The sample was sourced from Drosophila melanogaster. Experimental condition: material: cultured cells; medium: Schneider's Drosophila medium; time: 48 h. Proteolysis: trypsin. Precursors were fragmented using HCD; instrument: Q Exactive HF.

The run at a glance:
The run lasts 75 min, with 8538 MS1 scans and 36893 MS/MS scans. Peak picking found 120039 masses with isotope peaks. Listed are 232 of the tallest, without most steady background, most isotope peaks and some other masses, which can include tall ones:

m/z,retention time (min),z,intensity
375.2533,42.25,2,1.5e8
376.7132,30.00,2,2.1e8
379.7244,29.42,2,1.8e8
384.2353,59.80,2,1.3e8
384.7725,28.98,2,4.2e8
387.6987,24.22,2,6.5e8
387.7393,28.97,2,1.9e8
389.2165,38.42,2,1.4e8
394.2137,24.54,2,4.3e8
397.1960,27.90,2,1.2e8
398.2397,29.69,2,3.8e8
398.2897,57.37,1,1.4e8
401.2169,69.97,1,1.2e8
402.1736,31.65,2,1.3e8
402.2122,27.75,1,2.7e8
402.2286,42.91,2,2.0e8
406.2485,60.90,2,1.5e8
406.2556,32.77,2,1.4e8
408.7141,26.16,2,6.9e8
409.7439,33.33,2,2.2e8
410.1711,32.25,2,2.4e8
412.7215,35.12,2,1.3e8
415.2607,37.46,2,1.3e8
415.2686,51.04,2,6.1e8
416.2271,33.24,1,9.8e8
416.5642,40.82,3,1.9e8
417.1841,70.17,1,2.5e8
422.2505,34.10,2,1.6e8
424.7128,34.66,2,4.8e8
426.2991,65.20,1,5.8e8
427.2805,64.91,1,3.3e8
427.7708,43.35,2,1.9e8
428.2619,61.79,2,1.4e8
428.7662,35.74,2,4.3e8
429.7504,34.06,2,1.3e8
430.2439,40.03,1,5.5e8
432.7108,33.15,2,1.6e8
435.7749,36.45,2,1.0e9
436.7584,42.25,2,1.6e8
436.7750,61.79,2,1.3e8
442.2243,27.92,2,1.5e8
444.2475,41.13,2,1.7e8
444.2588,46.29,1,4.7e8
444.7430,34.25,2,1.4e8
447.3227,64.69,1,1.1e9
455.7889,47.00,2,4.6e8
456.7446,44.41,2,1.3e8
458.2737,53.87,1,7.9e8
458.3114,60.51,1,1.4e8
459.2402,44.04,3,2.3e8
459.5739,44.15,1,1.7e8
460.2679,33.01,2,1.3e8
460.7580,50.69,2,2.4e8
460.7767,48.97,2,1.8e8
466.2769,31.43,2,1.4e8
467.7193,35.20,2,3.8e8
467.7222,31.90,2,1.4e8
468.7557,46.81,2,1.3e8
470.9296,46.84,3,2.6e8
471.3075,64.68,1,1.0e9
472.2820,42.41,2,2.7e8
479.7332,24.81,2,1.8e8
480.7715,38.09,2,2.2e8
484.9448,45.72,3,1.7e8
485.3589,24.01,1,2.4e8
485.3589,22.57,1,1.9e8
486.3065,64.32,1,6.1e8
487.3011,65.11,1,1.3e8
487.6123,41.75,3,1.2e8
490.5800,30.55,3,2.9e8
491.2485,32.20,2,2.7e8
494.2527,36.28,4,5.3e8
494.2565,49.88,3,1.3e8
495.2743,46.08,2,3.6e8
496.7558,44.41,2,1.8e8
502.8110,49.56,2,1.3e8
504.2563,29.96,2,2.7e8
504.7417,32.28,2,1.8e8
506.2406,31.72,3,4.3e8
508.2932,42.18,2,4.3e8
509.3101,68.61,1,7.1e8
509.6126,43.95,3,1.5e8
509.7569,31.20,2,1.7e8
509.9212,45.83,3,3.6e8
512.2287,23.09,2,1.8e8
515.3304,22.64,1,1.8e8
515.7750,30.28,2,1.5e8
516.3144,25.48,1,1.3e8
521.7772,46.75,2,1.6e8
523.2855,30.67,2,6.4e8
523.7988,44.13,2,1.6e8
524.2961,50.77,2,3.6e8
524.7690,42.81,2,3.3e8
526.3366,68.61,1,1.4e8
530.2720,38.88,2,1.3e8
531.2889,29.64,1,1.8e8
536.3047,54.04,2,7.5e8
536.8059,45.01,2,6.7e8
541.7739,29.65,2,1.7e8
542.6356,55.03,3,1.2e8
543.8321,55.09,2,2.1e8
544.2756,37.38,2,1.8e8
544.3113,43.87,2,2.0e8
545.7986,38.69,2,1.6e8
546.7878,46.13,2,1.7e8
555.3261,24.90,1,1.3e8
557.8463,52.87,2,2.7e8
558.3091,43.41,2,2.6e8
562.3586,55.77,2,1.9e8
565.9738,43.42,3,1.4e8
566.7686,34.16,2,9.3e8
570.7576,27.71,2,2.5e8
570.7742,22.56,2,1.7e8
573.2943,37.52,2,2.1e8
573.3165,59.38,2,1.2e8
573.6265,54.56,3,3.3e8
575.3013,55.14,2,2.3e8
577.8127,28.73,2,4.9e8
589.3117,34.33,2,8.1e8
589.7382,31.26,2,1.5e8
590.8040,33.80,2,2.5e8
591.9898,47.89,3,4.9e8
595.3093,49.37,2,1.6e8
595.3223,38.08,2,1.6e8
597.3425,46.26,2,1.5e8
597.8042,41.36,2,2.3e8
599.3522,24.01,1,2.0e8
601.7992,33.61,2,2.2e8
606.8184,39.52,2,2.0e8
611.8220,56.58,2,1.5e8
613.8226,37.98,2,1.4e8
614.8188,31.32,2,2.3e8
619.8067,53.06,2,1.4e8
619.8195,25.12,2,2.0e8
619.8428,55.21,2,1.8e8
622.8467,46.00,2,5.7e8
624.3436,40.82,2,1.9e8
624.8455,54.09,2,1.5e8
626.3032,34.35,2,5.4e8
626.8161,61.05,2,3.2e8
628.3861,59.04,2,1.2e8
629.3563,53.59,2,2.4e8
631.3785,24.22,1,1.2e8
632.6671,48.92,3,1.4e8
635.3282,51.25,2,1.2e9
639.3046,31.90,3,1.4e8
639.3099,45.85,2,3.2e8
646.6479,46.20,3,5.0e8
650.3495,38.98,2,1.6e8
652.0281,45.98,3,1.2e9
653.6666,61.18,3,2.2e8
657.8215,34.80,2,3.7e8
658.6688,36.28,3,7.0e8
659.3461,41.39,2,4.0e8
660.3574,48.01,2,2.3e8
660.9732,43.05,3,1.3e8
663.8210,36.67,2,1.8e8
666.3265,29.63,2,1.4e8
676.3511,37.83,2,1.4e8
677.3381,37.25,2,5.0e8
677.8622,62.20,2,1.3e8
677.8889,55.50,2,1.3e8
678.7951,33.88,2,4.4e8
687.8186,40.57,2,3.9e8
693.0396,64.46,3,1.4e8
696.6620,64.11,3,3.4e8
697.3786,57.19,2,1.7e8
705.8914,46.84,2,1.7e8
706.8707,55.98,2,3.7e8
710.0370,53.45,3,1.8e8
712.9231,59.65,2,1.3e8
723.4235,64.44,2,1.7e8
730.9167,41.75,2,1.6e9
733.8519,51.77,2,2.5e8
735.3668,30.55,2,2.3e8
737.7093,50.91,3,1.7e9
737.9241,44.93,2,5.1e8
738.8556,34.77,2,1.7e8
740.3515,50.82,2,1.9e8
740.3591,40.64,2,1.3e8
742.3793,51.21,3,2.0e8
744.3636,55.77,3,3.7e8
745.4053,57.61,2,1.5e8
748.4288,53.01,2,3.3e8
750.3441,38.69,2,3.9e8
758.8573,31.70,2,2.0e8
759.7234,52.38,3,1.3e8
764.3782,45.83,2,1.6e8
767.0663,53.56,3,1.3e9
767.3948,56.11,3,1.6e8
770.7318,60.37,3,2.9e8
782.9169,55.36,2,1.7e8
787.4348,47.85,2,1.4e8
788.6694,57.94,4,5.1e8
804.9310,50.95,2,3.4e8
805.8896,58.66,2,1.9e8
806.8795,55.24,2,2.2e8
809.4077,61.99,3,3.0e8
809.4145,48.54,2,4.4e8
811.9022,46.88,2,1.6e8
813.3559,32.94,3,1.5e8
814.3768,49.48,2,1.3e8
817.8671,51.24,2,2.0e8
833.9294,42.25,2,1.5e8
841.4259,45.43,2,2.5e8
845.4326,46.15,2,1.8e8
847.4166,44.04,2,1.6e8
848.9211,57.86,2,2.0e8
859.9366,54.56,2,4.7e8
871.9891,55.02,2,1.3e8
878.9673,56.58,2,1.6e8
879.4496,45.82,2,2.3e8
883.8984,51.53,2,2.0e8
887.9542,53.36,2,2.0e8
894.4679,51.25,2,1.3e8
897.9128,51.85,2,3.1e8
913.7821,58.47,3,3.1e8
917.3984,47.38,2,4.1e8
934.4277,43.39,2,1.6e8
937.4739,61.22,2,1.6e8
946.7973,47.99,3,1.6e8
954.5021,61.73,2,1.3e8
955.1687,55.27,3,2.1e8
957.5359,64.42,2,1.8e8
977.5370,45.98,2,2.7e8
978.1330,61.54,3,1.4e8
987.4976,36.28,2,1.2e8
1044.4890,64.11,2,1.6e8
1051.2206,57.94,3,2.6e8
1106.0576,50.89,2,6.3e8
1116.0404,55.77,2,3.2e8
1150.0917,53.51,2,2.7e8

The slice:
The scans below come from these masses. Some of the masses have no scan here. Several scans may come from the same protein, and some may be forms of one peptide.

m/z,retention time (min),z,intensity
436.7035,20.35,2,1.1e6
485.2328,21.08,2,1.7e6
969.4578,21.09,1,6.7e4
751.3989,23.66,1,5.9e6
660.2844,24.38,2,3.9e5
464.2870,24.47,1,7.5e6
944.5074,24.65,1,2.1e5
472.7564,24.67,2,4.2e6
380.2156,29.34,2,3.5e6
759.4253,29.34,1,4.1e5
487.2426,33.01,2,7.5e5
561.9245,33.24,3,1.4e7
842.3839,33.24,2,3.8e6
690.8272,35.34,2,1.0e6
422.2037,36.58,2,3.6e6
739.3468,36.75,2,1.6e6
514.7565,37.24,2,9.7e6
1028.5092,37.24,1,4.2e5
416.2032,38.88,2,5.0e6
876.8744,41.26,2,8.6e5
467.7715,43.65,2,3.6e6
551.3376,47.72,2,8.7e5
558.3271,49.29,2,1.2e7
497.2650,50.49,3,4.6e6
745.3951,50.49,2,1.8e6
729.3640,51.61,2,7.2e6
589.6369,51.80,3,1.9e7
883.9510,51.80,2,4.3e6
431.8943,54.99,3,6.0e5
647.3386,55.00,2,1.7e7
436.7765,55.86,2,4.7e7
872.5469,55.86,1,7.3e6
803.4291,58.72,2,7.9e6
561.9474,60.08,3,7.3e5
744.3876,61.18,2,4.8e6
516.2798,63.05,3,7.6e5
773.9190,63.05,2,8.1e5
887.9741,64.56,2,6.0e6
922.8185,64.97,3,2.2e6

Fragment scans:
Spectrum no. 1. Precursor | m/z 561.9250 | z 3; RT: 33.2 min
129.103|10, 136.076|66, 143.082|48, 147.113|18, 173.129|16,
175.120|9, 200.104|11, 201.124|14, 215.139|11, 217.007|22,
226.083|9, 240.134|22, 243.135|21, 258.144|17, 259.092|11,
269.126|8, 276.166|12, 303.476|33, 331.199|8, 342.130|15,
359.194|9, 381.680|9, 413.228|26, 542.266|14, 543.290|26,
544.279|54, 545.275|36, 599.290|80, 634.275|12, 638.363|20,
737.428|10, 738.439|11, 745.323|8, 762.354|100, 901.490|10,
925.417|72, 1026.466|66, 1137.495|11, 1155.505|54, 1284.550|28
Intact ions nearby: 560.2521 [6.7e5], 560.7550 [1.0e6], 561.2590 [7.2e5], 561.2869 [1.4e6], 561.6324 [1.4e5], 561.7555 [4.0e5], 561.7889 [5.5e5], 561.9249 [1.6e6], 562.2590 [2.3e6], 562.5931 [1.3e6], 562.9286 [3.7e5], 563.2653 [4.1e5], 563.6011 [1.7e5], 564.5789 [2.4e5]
Best match: AAGSLEETYYGEHTR 0.99
Source protein: LD10016p (Dmel\CG2004, Q9W3C3)
Peak labels: 175.120 (y1); 276.166 (y2); 413.228 (y3); 542.266 (y4); 599.290 (y5); 762.354 (y6); 381.680 (y6^2+); 925.417 (y7); 1026.466 (y8); 1155.505 (y9); 1284.550 (y10); 143.082 (b2); 200.104 (b3); 745.323 (y6-17); 1137.495 (y9-18); 634.275 (y10-17^2+); 269.126 (b4-18); 173.129 (internal SL-28); 201.124 (internal SL); 215.139 (internal LE-28); 240.134 (internal GSL-18); 243.135 (internal LE); 258.144 (internal GSL); 259.092 (internal EE); 136.076 (Imm-Y)

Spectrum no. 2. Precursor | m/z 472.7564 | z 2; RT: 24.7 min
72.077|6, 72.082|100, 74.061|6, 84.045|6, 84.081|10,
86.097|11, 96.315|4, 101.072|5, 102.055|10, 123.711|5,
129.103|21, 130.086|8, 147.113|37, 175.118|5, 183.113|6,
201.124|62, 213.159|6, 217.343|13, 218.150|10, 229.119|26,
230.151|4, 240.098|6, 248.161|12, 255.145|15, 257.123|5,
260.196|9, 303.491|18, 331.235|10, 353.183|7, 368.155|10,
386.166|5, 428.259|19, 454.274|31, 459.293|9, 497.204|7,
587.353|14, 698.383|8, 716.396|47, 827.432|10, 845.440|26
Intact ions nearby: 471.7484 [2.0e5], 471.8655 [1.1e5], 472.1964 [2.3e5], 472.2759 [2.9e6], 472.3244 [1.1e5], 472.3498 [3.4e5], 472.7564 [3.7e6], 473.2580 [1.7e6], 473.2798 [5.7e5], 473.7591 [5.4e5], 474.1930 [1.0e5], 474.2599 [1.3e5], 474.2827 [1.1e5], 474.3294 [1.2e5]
Best match: VEEQQLAK 0.99
Source protein: SD26038p (Sat, Q8MRT7)
Peak labels: 147.113 (y1); 218.150 (y2); 331.235 (y3); 459.293 (y4); 230.151 (y4^2+); 587.353 (y5); 716.396 (y6); 845.440 (y7); 229.119 (b2); 129.103 (y1-18); 130.086 (y1-17); 698.383 (y6-18); 827.432 (y7-18); 201.124 (a2); 257.123 (internal QQ); 368.155 (internal EQQ-18); 386.166 (internal EQQ); 72.082 (Imm-V); 84.045 (Imm-E-18); 84.081 (Imm-K-17); 86.097 (Imm-L/I); 101.072 (Imm-Q); 102.055 (Imm-E)

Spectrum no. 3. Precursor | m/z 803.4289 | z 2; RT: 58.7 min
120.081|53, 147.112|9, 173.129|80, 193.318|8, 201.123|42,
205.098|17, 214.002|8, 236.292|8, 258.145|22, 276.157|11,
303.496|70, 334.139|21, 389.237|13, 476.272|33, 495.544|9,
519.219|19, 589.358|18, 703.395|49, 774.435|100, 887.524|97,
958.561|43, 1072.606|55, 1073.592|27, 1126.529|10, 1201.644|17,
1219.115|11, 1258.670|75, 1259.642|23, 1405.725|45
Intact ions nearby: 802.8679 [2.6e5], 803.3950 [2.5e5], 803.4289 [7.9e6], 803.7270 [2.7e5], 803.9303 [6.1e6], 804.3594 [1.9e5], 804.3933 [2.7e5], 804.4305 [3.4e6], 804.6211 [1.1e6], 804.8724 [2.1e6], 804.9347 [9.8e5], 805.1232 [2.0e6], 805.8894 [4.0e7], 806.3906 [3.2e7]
Best match: SIFGENALANLSIEK 0.99
Source protein: Coatomer subunit beta (betaCOP, P45437)
Peak labels: 147.112 (y1); 276.157 (y2); 389.237 (y3); 476.272 (y4); 589.358 (y5); 703.395 (y6); 774.435 (y7); 887.524 (y8); 958.561 (y9); 1072.606 (y10); 1201.644 (y11); 1258.670 (y12); 1405.725 (y13); 201.123 (b2); 258.145 (y2-18); 173.129 (a2); 205.098 (internal FG); 334.139 (internal FGE); 120.081 (Imm-F)

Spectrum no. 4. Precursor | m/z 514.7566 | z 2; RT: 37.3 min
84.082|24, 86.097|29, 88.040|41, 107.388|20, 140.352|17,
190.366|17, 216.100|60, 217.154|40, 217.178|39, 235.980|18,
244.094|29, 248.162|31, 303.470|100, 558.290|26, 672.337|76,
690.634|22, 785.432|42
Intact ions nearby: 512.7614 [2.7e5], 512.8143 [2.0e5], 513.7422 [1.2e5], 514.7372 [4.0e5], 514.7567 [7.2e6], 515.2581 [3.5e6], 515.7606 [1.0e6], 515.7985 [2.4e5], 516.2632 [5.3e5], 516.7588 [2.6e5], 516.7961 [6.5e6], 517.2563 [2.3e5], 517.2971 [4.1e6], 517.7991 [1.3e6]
Best match: NEINFYTK 0.99
Source protein: LD10016p (Dmel\CG2004, Q9W3C3)
Peak labels: 248.162 (y2); 558.290 (y4); 672.337 (y5); 785.432 (y6); 244.094 (b2); 216.100 (a2); 84.082 (Imm-K-17); 86.097 (Imm-L/I)

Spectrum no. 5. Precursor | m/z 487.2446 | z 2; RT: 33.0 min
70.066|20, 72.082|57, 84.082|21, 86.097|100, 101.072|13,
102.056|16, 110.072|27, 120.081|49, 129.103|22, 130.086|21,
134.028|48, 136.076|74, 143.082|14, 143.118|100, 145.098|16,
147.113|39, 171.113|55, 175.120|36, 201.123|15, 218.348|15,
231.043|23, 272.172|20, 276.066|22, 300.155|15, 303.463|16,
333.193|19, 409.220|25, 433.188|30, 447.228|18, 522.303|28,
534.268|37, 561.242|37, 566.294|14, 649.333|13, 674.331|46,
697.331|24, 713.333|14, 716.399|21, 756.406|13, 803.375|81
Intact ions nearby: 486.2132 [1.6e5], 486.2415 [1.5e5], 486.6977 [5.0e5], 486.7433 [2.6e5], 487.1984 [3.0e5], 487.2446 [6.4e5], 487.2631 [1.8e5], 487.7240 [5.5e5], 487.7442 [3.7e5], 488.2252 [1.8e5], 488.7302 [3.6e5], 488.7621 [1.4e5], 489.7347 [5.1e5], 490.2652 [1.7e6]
Best match: AVELQC[+58.0055]PR 0.90
Source protein: SD26038p (Sat, Q8MRT7)
Peak labels: 175.120 (y1); 272.172 (y2); 433.188 (y3); 561.242 (y4); 674.331 (y5); 803.375 (y6); 171.113 (b2); 300.155 (b3); 143.118 (a2); 70.066 (Imm-P); 72.082 (Imm-V); 86.097 (Imm-L/I); 101.072 (Imm-Q); 102.056 (Imm-E)

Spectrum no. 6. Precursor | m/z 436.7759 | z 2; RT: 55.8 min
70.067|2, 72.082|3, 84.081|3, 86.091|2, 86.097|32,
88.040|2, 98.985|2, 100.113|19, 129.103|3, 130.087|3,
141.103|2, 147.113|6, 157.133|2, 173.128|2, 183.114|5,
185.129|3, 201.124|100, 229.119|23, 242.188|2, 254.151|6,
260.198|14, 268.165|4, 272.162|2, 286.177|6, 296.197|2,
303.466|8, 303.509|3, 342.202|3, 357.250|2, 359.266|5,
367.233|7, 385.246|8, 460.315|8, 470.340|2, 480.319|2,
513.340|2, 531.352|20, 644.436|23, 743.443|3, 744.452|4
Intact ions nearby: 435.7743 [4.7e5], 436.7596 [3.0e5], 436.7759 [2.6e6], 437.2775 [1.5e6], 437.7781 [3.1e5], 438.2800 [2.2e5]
Best match: DLLSAIIK 0.90
Source protein: Transcriptional adapter 1-1 (Ada1-1, Q8IP99) (or a close relative)
Peak labels: 147.113 (y1); 260.198 (y2); 531.352 (y5); 644.436 (y6); 229.119 (b2); 342.202 (b3); 129.103 (y1-18); 130.087 (y1-17); 242.188 (y2-18); 513.340 (y5-18); 88.040 (a1); 201.124 (a2); 157.133 (internal AI-28); 185.129 (internal AI); 254.151 (internal LSA-18); 272.162 (internal LSA); 385.246 (internal LLSA); 84.081 (Imm-K-17); 86.097 (Imm-L/I)

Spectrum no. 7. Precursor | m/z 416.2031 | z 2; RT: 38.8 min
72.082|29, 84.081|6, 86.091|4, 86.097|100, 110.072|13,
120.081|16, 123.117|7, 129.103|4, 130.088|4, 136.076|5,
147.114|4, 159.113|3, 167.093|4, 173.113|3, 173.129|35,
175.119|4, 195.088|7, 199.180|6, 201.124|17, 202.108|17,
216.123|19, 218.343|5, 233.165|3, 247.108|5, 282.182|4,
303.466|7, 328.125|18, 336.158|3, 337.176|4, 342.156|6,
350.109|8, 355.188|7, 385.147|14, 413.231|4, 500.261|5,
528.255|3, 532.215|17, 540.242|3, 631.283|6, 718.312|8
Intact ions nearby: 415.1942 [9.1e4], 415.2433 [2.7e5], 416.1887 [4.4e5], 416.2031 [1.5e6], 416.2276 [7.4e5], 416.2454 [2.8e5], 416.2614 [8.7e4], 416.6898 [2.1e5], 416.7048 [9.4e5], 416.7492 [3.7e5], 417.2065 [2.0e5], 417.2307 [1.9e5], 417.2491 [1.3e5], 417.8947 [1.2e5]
Best match: LSVFGHGD 0.99
Source protein: LD10016p (Dmel\CG2004, Q9W3C3)
Peak labels: 328.125 (y3); 385.147 (y4); 532.215 (y5); 631.283 (y6); 718.312 (y7); 201.124 (b2); 282.182 (b3-18); 173.129 (a2); 167.093 (internal GH-28); 195.088 (internal GH); 342.156 (internal FGH); 72.082 (Imm-V); 86.097 (Imm-L/I); 110.072 (Imm-H); 120.081 (Imm-F)

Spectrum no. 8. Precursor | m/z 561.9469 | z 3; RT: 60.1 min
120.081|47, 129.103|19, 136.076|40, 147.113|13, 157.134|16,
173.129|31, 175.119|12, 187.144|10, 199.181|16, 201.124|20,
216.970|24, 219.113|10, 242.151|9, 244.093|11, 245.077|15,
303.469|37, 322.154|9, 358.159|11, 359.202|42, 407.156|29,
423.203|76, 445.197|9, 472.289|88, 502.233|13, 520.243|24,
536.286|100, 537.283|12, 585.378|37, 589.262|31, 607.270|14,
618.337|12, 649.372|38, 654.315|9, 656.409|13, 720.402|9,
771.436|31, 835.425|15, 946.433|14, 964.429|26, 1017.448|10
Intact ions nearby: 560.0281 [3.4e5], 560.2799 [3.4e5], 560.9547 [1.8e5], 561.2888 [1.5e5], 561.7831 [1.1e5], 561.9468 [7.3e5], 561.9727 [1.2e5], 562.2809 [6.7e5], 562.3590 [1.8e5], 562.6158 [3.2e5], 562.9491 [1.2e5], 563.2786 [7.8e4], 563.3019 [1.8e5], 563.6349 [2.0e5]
Best match: QDYISLEDALLTM(+15.99)R 0.99
Source protein: LD10016p (Dmel\CG2004, Q9W3C3)
Peak labels: 175.119 (y1); 322.154 (y2); 423.203 (y3); 536.286 (y4); 649.372 (y5); 720.402 (y6); 835.425 (y7); 244.093 (b2); 407.156 (b3); 520.243 (b4); 607.270 (b5); 964.429 (b8); 359.202 (y3-64); 472.289 (y4-64); 656.409 (y6-64); 771.436 (y7-64); 502.233 (b4-18); 589.262 (b5-18); 1017.448 (b9-18); 173.129 (internal IS-28); 201.124 (internal IS); 245.077 (internal ED); 358.159 (internal LED); 136.076 (Imm-Y)

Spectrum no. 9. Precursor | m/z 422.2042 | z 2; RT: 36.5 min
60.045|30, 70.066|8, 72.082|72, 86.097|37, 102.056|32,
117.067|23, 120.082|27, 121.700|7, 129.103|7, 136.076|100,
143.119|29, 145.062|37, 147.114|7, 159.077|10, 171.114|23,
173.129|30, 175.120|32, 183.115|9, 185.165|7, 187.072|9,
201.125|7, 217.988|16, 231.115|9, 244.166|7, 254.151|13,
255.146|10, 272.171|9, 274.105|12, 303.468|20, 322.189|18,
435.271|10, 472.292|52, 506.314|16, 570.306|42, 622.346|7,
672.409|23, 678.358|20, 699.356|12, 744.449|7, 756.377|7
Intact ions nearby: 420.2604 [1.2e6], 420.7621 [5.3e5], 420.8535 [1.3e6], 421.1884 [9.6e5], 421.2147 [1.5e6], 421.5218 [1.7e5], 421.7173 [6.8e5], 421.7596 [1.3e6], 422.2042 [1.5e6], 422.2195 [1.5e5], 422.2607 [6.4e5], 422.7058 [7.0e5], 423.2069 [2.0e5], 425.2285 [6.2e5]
Best match: SGEFTFR 0.99
Source protein: SD26038p (Sat, Q8MRT7)
Peak labels: 175.120 (y1); 322.189 (y2); 570.306 (y4); 699.356 (y5); 756.377 (y6); 145.062 (b2); 274.105 (b3); 60.045 (a1); 117.067 (a2); 102.056 (Imm-E); 120.082 (Imm-F)

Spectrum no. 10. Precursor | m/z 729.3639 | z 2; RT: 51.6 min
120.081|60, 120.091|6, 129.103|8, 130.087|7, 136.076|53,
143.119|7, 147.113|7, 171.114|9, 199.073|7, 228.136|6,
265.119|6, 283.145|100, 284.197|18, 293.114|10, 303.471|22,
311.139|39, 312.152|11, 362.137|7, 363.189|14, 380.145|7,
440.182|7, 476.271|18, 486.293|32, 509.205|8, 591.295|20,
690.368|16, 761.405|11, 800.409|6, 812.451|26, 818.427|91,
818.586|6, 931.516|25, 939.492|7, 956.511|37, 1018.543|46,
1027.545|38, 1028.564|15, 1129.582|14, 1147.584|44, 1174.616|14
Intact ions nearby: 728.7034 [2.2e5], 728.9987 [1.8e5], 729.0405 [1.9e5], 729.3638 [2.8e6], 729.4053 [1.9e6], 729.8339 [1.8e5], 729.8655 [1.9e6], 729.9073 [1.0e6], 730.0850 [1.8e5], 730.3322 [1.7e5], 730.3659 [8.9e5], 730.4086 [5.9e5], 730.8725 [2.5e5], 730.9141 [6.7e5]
Best match: FYESLGAVDLTDK 0.99
Source protein: SD26038p (Sat, Q8MRT7)
Peak labels: 147.113 (y1); 363.189 (y3); 476.271 (y4); 591.295 (y5); 690.368 (y6); 761.405 (y7); 818.427 (y8); 931.516 (y9); 1018.543 (y10); 1147.584 (y11); 311.139 (b2); 440.182 (b3); 129.103 (y1-18); 130.087 (y1-17); 800.409 (y8-18); 1129.582 (y11-18); 509.205 (b4-18); 283.145 (a2); 143.119 (internal LG-28); 171.114 (internal LG); 228.136 (internal GAV); 265.119 (internal YE-28); 293.114 (internal YE); 362.137 (internal YES-18); 380.145 (internal YES); 120.081 (Imm-F); 136.076 (Imm-Y)

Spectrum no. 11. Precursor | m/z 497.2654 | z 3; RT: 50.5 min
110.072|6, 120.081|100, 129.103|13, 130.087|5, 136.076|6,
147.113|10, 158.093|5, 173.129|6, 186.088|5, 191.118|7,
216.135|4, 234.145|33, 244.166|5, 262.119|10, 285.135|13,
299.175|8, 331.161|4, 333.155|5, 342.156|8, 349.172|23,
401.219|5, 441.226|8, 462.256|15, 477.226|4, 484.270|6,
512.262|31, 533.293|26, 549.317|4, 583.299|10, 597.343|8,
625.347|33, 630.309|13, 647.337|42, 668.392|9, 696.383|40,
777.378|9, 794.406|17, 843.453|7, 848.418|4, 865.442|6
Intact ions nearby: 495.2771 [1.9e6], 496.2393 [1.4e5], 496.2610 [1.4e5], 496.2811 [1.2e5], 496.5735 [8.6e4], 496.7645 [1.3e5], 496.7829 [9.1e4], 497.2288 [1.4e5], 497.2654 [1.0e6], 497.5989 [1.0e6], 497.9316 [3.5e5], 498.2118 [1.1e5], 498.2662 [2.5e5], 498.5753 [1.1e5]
Best match: FHGVALAFNALDSK 0.99
Source protein: LD10016p (Dmel\CG2004, Q9W3C3)
Peak labels: 147.113 (y1); 234.145 (y2); 349.172 (y3); 462.256 (y4); 533.293 (y5); 647.337 (y6); 794.406 (y7); 865.442 (y8); 285.135 (b2); 342.156 (b3); 441.226 (b4); 512.262 (b5); 625.347 (b6); 696.383 (b7); 843.453 (b8); 129.103 (y1-18); 130.087 (y1-17); 216.135 (y2-18); 331.161 (y3-18); 630.309 (y6-17); 777.378 (y7-17); 848.418 (y8-17); 484.270 (a5); 668.392 (a7); 158.093 (internal NA-28); 186.088 (internal NA); 262.119 (internal FN); 333.155 (internal AFN); 110.072 (Imm-H); 120.081 (Imm-F)

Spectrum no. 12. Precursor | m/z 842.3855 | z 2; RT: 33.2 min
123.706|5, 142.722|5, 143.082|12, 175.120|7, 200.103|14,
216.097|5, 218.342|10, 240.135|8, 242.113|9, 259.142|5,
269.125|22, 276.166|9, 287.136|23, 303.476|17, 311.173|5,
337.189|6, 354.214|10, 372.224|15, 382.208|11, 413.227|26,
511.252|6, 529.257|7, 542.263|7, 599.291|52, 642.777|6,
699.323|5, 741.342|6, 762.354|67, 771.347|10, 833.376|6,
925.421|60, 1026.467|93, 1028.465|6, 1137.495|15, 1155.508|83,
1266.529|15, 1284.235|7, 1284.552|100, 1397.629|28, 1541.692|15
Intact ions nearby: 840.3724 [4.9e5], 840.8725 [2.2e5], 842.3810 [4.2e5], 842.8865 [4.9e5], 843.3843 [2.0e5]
Same neutral mass as scan 1, in a different charge state and at about the same time. The peaks in common include that scan's y3, y4, y5, y6, y7, y8, y9 and y10.
Best match: AAGSLEETYYGEHTR 0.99
Source protein: LD10016p (Dmel\CG2004, Q9W3C3)
Peak labels: 175.120 (y1); 276.166 (y2); 413.227 (y3); 542.263 (y4); 599.291 (y5); 762.354 (y6); 925.421 (y7); 1026.467 (y8); 1155.508 (y9); 1284.552 (y10); 642.777 (y10^2+); 1397.629 (y11); 699.323 (y11^2+); 1541.692 (y13); 771.347 (y13^2+); 143.082 (b2); 200.103 (b3); 287.136 (b4); 529.257 (b6); 259.142 (y2-17); 1137.495 (y9-18); 1266.529 (y10-18); 269.125 (b4-18); 382.208 (b5-18); 511.252 (b6-18); 741.342 (b8-18); 833.376 (precursor-18^2+); 216.097 (internal AGS)

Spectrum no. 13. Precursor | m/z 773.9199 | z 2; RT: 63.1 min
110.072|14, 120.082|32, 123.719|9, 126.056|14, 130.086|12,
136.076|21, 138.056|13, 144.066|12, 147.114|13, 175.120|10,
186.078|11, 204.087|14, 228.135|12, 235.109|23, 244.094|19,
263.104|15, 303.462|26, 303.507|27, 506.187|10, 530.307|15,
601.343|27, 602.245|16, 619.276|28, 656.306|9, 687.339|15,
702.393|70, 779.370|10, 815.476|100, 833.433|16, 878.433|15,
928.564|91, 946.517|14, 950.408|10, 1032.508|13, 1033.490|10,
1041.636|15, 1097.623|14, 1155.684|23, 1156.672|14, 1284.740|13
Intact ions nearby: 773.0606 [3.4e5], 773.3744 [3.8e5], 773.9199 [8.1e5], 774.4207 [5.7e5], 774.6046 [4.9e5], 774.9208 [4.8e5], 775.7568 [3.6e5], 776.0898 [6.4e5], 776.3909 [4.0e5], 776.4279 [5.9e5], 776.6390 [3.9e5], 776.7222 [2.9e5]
Best match: DFENLLLTAQNLR 0.90
Source protein: RE60105p (Dmel\CG32109, Q9VU04)
Peak labels: 175.120 (y1); 530.307 (y4); 601.343 (y5); 702.393 (y6); 815.476 (y7); 928.564 (y8); 1041.636 (y9); 1155.684 (y10); 1284.740 (y11); 263.104 (b2); 506.187 (b4); 619.276 (b5); 602.245 (b5-17); 235.109 (a2); 228.135 (internal NL); 244.094 (internal EN); 120.082 (Imm-F)

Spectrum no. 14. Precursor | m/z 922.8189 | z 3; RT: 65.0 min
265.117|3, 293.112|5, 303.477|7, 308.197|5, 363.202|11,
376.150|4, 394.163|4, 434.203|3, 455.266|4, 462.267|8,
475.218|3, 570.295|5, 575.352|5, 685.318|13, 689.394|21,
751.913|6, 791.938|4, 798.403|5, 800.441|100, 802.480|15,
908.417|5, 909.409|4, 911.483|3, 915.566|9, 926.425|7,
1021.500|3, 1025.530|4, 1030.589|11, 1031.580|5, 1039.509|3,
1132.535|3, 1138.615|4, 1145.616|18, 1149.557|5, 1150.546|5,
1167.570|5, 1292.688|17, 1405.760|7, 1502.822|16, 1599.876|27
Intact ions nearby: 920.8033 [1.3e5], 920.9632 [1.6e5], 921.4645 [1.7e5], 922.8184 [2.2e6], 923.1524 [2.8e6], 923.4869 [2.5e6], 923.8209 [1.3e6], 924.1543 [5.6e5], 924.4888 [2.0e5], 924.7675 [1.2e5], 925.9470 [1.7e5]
Best match: YETVATNFLQPPLFDDLINLVSTR 0.99
Source protein: LD10016p (Dmel\CG2004, Q9W3C3)
Peak labels: 363.202 (y3); 462.267 (y4); 575.352 (y5); 689.394 (y6); 802.480 (y7); 915.566 (y8); 1030.589 (y9); 1145.616 (y10); 1292.688 (y11); 1405.760 (y12); 1502.822 (y13); 751.913 (y13^2+); 1599.876 (y14); 800.441 (y14^2+); 293.112 (b2); 394.163 (b3); 926.425 (b8); 1039.509 (b9); 1167.570 (b10); 376.150 (b3-18); 475.218 (b4-18); 908.417 (b8-18); 1021.500 (b9-18); 1149.557 (b10-18); 1150.546 (b10-17); 265.117 (a2); 308.197 (internal PPL); 434.203 (internal ATNF); 455.266 (internal PPLF); 570.295 (internal PPLFD); 685.318 (internal PPLFDD)

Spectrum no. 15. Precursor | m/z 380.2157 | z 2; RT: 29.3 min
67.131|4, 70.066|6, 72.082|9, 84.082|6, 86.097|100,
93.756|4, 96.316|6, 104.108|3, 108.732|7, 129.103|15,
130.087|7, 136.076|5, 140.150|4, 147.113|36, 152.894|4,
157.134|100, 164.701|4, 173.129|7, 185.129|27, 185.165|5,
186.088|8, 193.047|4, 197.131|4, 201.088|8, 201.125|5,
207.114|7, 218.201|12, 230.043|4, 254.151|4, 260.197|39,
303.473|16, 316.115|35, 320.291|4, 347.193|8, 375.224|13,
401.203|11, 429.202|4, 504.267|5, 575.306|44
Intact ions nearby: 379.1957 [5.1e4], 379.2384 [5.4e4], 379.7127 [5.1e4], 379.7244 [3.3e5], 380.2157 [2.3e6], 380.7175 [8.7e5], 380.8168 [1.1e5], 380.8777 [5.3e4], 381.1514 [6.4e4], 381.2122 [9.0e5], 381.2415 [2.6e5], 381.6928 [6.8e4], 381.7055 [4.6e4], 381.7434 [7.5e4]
Best match: ALAEDIK 0.98
Source protein: SD26038p (Sat, Q8MRT7)
Peak labels: 147.113 (y1); 260.197 (y2); 375.224 (y3); 504.267 (y4); 575.306 (y5); 185.129 (b2); 129.103 (y1-18); 130.087 (y1-17); 157.134 (a2); 201.088 (internal AE); 316.115 (internal AED); 429.202 (internal LAED); 84.082 (Imm-K-17); 86.097 (Imm-L/I)

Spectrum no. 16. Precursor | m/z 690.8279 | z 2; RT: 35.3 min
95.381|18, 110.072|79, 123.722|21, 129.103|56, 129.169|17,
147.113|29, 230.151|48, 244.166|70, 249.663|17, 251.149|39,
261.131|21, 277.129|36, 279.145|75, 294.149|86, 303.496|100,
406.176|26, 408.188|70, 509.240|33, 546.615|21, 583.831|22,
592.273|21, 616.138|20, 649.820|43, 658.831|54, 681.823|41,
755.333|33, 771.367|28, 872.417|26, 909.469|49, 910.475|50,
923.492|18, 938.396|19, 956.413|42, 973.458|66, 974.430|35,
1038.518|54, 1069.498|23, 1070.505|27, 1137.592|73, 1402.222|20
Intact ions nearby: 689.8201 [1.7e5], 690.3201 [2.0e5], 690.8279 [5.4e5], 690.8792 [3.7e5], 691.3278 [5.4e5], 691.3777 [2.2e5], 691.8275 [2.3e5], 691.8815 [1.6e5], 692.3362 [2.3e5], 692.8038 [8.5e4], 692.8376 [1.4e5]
Best match: not identified

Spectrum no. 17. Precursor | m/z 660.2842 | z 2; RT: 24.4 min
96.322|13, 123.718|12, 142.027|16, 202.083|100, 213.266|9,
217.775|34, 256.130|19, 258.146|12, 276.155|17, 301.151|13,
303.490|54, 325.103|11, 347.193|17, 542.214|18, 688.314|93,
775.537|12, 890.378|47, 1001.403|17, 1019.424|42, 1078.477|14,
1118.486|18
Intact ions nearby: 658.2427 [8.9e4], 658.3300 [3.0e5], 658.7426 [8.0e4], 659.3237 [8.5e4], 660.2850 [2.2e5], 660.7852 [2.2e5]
Best match: SNVESDPDEAEK 0.99
Source protein: RE60105p (Dmel\CG32109, Q9VU04)
Peak labels: 276.155 (y2); 347.193 (y3); 688.314 (y6); 890.378 (y8); 1019.424 (y9); 1118.486 (y10); 202.083 (b2); 301.151 (b3); 258.146 (y2-18); 1001.403 (y9-18); 542.214 (internal PDEAE)

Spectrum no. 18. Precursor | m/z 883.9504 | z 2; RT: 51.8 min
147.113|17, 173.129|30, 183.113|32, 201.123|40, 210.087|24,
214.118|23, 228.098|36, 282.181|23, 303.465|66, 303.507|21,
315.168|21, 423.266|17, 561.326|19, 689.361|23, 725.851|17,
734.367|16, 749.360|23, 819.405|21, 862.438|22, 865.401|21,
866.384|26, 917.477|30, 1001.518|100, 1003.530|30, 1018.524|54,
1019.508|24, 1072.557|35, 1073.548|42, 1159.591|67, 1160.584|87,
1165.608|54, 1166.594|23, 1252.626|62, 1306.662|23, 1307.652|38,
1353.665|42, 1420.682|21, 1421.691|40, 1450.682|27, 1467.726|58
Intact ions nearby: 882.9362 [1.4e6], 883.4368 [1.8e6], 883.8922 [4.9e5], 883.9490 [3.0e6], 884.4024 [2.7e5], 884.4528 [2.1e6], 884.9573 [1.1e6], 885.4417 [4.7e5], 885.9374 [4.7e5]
Best match: VTVNTSFTDLHEYLK 0.99
Source protein: Coatomer subunit beta (betaCOP, P45437)
Peak labels: 147.113 (y1); 423.266 (y3); 689.361 (y5); 917.477 (y7); 1018.524 (y8); 1165.608 (y9); 1252.626 (y10); 1353.665 (y11); 1467.726 (y12); 734.367 (y12^2+); 201.123 (b2); 1450.682 (y12-17); 725.851 (y12-17^2+); 183.113 (b2-18); 282.181 (b3-18); 173.129 (a2); 315.168 (internal TVN)

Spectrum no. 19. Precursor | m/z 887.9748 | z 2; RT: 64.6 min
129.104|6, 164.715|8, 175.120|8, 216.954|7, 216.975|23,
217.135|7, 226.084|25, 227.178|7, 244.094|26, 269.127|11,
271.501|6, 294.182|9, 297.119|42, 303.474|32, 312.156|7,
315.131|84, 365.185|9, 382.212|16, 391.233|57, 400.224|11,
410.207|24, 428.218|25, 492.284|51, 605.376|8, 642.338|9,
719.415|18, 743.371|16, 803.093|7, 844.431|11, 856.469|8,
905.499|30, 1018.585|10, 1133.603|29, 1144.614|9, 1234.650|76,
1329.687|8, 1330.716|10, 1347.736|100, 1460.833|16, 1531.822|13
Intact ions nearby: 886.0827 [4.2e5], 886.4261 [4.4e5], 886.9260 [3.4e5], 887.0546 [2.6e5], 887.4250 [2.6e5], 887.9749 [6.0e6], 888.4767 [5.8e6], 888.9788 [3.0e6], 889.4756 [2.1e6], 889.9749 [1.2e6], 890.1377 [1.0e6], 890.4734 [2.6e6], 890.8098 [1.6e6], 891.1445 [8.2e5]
Best match: ENAILTDIWNITPFK 0.99
Source protein: LD10016p (Dmel\CG2004, Q9W3C3)
Peak labels: 294.182 (y2); 391.233 (y3); 492.284 (y4); 605.376 (y5); 719.415 (y6); 905.499 (y7); 1018.585 (y8); 1133.603 (y9); 1234.650 (y10); 1347.736 (y11); 1460.833 (y12); 1531.822 (y13); 244.094 (b2); 315.131 (b3); 428.218 (b4); 642.338 (b6); 129.104 (y1-18); 1330.716 (y11-17); 226.084 (b2-18); 297.119 (b3-18); 410.207 (b4-18); 400.224 (a4); 227.178 (internal IL)

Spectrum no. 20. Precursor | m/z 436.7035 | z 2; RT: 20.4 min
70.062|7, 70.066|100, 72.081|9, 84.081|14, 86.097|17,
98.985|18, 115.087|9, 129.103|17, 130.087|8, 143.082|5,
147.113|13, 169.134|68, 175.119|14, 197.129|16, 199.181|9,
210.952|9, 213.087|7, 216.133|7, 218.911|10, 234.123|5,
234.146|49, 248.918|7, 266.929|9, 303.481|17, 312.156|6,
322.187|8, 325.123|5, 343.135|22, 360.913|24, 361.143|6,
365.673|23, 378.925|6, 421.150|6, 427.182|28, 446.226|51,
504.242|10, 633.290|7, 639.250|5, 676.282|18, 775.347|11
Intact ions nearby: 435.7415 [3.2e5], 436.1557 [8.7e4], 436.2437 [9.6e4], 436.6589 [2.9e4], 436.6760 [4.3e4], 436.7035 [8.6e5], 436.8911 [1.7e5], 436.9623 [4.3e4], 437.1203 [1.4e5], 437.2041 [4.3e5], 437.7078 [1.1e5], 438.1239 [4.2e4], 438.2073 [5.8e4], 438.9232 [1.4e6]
Best match: PVDDPDSK 0.99
Source protein: Coatomer subunit beta (betaCOP, P45437)
Peak labels: 147.113 (y1); 234.146 (y2); 446.226 (y4); 676.282 (y6); 775.347 (y7); 197.129 (b2); 312.156 (b3); 427.182 (b4); 129.103 (y1-18); 130.087 (y1-17); 216.133 (y2-18); 169.134 (a2); 213.087 (internal DP); 70.066 (Imm-P); 72.081 (Imm-V); 84.081 (Imm-K-17)

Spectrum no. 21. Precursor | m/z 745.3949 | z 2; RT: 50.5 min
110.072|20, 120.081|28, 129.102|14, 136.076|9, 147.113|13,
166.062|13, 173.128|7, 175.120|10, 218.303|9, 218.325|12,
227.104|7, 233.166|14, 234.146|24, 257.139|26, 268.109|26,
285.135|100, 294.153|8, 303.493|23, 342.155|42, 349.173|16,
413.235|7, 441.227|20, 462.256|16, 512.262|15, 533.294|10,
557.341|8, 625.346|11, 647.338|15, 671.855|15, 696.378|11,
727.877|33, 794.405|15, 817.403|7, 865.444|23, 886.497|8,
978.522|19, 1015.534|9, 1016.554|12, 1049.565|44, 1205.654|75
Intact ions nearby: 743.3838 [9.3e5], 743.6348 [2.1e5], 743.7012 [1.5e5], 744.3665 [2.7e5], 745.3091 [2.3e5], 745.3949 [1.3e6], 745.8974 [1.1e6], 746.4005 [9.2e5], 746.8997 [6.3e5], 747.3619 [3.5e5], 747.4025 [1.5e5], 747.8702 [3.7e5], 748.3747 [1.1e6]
Same neutral mass as scan 11, at another charge and at about the same time. Shared peaks include scan 11's y1, y2, y3, y4, y5, y6, y7 and y8.
Best match: FHGVALAFNALDSK 0.99
Source protein: LD10016p (Dmel\CG2004, Q9W3C3)
Peak labels: 147.113 (y1); 234.146 (y2); 349.173 (y3); 462.256 (y4); 533.294 (y5); 647.338 (y6); 794.405 (y7); 865.444 (y8); 978.522 (y9); 1049.565 (y10); 1205.654 (y12); 671.855 (y13^2+); 285.135 (b2); 342.155 (b3); 441.227 (b4); 512.262 (b5); 625.346 (b6); 696.378 (b7); 129.102 (y1-18); 257.139 (a2); 110.072 (Imm-H); 120.081 (Imm-F)

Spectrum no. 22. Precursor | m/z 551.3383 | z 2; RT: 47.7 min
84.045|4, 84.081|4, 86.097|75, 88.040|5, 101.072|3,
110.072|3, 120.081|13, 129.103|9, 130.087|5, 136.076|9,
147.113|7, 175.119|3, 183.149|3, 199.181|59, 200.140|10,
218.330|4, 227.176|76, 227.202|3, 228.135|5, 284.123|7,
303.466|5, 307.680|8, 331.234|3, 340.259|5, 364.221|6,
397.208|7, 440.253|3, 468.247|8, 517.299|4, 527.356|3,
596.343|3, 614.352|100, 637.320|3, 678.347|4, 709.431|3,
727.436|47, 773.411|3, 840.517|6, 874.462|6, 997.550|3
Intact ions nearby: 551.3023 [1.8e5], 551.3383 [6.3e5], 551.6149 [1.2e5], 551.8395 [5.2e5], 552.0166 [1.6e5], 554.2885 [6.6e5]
Best match: no peptide assigned

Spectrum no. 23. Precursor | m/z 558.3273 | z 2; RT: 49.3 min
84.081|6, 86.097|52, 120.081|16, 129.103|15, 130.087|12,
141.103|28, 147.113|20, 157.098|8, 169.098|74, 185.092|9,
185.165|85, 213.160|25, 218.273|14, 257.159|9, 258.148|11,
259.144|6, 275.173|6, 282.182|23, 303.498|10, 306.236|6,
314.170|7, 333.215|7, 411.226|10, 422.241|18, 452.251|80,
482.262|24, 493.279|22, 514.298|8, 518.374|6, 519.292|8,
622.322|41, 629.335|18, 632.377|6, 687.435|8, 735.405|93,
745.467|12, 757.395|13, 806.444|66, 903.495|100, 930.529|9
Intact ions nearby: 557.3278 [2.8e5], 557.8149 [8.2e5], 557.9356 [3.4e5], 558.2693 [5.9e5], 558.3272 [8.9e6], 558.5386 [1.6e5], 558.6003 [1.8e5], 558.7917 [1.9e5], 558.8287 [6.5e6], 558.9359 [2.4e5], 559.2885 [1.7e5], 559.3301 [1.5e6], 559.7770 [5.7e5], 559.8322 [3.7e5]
Best match: VLPAIEAFQK 0.99
Source protein: LD10016p (Dmel\CG2004, Q9W3C3)
Peak labels: 147.113 (y1); 275.173 (y2); 422.241 (y3); 493.279 (y4); 622.322 (y5); 735.405 (y6); 806.444 (y7); 903.495 (y8); 452.251 (y8^2+); 213.160 (b2); 129.103 (y1-18); 130.087 (y1-17); 257.159 (y2-18); 258.148 (y2-17); 185.165 (a2); 141.103 (internal PA-28); 169.098 (internal PA); 282.182 (internal LPA); 314.170 (internal AIE); 411.226 (internal PAIE); 482.262 (internal PAIEA); 629.335 (internal PAIEAF); 84.081 (Imm-K-17); 86.097 (Imm-L/I); 120.081 (Imm-F)

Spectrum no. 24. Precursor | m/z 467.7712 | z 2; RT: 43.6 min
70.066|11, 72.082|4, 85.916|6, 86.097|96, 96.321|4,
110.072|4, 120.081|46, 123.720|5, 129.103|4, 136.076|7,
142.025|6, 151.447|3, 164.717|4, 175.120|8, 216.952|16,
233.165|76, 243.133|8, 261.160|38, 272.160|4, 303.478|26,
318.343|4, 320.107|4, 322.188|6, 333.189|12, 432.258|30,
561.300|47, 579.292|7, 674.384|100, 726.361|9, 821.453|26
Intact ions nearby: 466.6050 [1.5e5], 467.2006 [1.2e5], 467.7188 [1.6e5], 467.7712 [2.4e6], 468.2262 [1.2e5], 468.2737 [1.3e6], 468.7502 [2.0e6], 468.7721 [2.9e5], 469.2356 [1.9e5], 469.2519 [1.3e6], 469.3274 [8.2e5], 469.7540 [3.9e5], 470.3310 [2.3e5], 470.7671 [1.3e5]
Best match: IFLEVASR 0.99
Source protein: SD26038p (Sat, Q8MRT7)
Peak labels: 175.120 (y1); 333.189 (y3); 432.258 (y4); 561.300 (y5); 674.384 (y6); 821.453 (y7); 261.160 (b2); 233.165 (a2); 243.133 (internal LE); 72.082 (Imm-V); 86.097 (Imm-L/I); 120.081 (Imm-F)

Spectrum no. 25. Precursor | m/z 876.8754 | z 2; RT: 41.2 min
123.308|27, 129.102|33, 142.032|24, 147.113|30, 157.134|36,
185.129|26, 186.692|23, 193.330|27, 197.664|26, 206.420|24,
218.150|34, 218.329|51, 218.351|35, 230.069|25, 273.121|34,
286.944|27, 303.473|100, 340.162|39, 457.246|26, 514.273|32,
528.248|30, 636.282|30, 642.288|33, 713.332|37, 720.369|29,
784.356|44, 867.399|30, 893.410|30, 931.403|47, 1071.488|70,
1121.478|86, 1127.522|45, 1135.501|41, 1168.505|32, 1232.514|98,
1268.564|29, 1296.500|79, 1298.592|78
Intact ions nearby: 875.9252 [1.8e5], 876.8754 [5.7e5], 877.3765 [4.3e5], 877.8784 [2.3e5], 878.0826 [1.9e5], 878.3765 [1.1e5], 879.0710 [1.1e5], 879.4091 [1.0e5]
Best match: ALSGQC[+58.0055]GFM[+15.9949]AANM[+15.9949]YAK 0.90
Source protein: Coatomer subunit beta (betaCOP, P45437)
Peak labels: 147.113 (y1); 218.150 (y2); 528.248 (y4); 642.288 (y5); 713.332 (y6); 784.356 (y7); 931.403 (y8); 1135.501 (y10); 1296.500 (y11); 185.129 (b2); 457.246 (b5); 129.102 (y1-18); 720.369 (y7-64); 867.399 (y8-64); 1071.488 (y10-64); 1232.514 (y11-64); 157.134 (a2); 273.121 (internal SGQ)

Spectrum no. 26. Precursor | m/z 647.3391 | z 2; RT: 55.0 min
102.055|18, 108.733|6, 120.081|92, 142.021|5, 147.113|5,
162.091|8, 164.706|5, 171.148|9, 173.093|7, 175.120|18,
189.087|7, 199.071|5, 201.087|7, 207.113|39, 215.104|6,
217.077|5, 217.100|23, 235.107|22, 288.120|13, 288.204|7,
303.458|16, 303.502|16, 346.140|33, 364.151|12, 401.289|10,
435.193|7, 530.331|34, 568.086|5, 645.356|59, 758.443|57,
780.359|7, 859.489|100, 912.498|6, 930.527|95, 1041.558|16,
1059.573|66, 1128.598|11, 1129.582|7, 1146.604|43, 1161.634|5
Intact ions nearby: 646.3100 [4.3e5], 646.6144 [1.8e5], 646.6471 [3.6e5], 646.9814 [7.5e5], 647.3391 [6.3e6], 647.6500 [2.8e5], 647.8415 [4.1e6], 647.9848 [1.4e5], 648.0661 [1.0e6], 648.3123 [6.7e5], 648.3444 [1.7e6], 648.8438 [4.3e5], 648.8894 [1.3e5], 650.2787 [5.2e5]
Best match: FSEATLDEIIR 0.99
Source protein: LD10016p (Dmel\CG2004, Q9W3C3)
Peak labels: 175.120 (y1); 288.204 (y2); 401.289 (y3); 530.331 (y4); 645.356 (y5); 758.443 (y6); 859.489 (y7); 930.527 (y8); 1059.573 (y9); 1146.604 (y10); 235.107 (b2); 364.151 (b3); 435.193 (b4); 1041.558 (y9-18); 1128.598 (y10-18); 1129.582 (y10-17); 217.100 (b2-18); 346.140 (b3-18); 207.113 (a2); 173.093 (internal AT); 201.087 (internal EA); 288.120 (internal SEA); 102.055 (Imm-E); 120.081 (Imm-F)

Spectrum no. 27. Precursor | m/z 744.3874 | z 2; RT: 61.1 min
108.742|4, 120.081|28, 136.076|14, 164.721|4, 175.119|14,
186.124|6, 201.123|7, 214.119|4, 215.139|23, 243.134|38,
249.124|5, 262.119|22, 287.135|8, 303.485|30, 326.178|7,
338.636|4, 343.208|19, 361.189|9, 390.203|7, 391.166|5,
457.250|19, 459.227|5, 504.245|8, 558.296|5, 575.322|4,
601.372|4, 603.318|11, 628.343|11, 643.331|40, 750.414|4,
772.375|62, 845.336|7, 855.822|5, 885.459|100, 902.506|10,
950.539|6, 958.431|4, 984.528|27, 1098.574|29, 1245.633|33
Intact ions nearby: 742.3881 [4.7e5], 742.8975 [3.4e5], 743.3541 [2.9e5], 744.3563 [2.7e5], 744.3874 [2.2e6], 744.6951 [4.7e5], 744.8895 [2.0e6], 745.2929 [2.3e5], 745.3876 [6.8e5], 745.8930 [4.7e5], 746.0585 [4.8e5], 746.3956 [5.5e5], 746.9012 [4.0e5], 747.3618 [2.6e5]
Best match: LEFNVLEWNPAR 0.99
Source protein: SD26038p (Sat, Q8MRT7)
Peak labels: 175.119 (y1); 343.208 (y3); 457.250 (y4); 643.331 (y5); 772.375 (y6); 885.459 (y7); 984.528 (y8); 1098.574 (y9); 1245.633 (y10); 243.134 (b2); 390.203 (b3); 504.245 (b4); 603.318 (b5); 326.178 (y3-17); 215.139 (a2); 575.322 (a5); 186.124 (internal NV-28); 214.119 (internal NV); 262.119 (internal FN); 361.189 (internal FNV); 120.081 (Imm-F)

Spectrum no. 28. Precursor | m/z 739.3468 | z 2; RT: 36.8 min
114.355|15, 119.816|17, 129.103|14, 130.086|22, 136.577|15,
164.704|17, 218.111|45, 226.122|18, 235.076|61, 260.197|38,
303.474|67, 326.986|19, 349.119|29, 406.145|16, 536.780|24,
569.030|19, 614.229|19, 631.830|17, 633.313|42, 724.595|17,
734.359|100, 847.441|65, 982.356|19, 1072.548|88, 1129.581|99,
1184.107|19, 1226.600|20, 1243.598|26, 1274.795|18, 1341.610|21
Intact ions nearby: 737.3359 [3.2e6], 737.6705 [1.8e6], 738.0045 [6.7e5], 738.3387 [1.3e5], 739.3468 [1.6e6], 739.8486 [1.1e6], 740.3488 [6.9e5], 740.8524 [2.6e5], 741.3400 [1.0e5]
Best match: M(+15.99)SNGPQLTEEDLK 0.99
Source protein: SD26038p (Sat, Q8MRT7)
Peak labels: 260.197 (y2); 633.313 (y5); 734.359 (y6); 847.441 (y7); 1072.548 (y9); 536.780 (y9^2+); 1129.581 (y10); 1243.598 (y11); 235.076 (b2); 349.119 (b3); 406.145 (b4); 129.103 (y1-18); 130.086 (y1-17); 1226.600 (y11-17); 614.229 (b6-17)

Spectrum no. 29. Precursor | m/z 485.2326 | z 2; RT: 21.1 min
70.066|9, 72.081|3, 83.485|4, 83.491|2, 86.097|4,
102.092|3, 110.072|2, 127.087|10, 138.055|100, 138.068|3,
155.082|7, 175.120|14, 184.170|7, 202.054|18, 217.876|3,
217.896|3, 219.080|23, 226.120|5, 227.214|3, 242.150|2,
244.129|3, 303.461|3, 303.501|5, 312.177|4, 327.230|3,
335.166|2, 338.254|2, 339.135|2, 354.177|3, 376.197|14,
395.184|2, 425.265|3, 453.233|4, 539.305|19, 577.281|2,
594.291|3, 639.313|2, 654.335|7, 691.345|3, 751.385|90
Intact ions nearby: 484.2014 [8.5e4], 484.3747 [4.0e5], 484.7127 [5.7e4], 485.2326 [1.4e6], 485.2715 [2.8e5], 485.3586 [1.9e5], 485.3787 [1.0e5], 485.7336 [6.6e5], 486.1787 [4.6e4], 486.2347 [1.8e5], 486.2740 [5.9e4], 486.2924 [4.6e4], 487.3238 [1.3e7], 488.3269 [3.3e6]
Best match: AM(+15.99)PDNLHR 0.99
Source protein: LD10016p (Dmel\CG2004, Q9W3C3)
Peak labels: 175.120 (y1); 312.177 (y2); 425.265 (y3); 539.305 (y4); 654.335 (y5); 751.385 (y6); 376.197 (y6^2+); 219.080 (b2); 155.082 (b2-64); 594.291 (b6-64); 453.233 (precursor-64^2+); 70.066 (Imm-P); 86.097 (Imm-L/I); 110.072 (Imm-H)

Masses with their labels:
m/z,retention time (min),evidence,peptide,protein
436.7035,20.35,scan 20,PVDDPDSK,betaCOP
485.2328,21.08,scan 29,AM(+15.99)PDNLHR,LD10016p (Q9W3C3)
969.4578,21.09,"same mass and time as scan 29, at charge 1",AM(+15.99)PDNLHR,LD10016p (Q9W3C3)
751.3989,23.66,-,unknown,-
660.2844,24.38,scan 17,SNVESDPDEAEK,RE60105p (Q9VU04)
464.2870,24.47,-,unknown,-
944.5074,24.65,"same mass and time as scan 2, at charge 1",VEEQQLAK,Sat
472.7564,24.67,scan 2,VEEQQLAK,Sat
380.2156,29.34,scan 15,ALAEDIK,Sat
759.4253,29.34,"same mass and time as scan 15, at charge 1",ALAEDIK,Sat
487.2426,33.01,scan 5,AVELQC[+58.0055]PR,Sat
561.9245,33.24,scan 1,AAGSLEETYYGEHTR,LD10016p (Q9W3C3)
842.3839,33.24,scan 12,AAGSLEETYYGEHTR,LD10016p (Q9W3C3)
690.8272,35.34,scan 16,unknown,-
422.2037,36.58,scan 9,SGEFTFR,Sat
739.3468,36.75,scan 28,M(+15.99)SNGPQLTEEDLK,Sat
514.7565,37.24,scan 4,NEINFYTK,LD10016p (Q9W3C3)
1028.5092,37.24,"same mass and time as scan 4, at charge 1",NEINFYTK,LD10016p (Q9W3C3)
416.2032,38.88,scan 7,LSVFGHGD,LD10016p (Q9W3C3)
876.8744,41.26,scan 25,ALSGQC[+58.0055]GFM[+15.9949]AANM[+15.9949]YAK,betaCOP
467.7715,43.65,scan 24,IFLEVASR,Sat
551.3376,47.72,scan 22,unknown,-
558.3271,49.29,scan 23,VLPAIEAFQK,LD10016p (Q9W3C3)
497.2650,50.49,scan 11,FHGVALAFNALDSK,LD10016p (Q9W3C3)
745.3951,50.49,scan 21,FHGVALAFNALDSK,LD10016p (Q9W3C3)
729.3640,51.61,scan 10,FYESLGAVDLTDK,Sat
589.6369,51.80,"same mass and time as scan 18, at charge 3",VTVNTSFTDLHEYLK,betaCOP
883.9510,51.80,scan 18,VTVNTSFTDLHEYLK,betaCOP
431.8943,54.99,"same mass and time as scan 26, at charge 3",FSEATLDEIIR,LD10016p (Q9W3C3)
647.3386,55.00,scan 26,FSEATLDEIIR,LD10016p (Q9W3C3)
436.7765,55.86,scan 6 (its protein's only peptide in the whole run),DLLSAIIK,Ada1-1 (or a close relative) (rests on one peptide)
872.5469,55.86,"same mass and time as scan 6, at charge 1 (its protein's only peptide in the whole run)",DLLSAIIK,Ada1-1 (or a close relative) (rests on one peptide)
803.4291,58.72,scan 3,SIFGENALANLSIEK,betaCOP
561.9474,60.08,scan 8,QDYISLEDALLTM(+15.99)R,LD10016p (Q9W3C3)
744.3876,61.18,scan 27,LEFNVLEWNPAR,Sat
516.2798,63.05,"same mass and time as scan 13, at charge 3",DFENLLLTAQNLR,RE60105p (Q9VU04)
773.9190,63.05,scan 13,DFENLLLTAQNLR,RE60105p (Q9VU04)
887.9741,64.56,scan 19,ENAILTDIWNITPFK,LD10016p (Q9W3C3)
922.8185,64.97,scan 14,YETVATNFLQPPLFDDLINLVSTR,LD10016p (Q9W3C3)

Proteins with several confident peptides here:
- Scans 1, 4, 7, 8, 11, 12, 14, 19, 21, 23, 26 and 29: 10 peptides of LD10016p (Dmel\CG2004, Q9W3C3). These scans cover residues 14-24, 78-85, 97-114, 158-171, 176-189, 194-208, 235-258, 261-268 and 389-403 of its 425 residues.
- Scans 2, 5, 9, 10, 15, 24, 27 and 28: 8 peptides of SD26038p (Sat, Q8MRT7). These scans cover residues 4-10, 12-18, 33-45, 108-135, 137-149 and 157-164 of its 174 residues.
- Scans 3, 18, 20 and 25: 4 peptides of Coatomer subunit beta (betaCOP, P45437). These scans cover residues 863-877 and 893-931 of its 964 residues.
- Scans 13 and 17: 2 peptides of RE60105p (Dmel\CG32109, Q9VU04). These scans cover residues 139-150 and 188-200 of its 231 residues.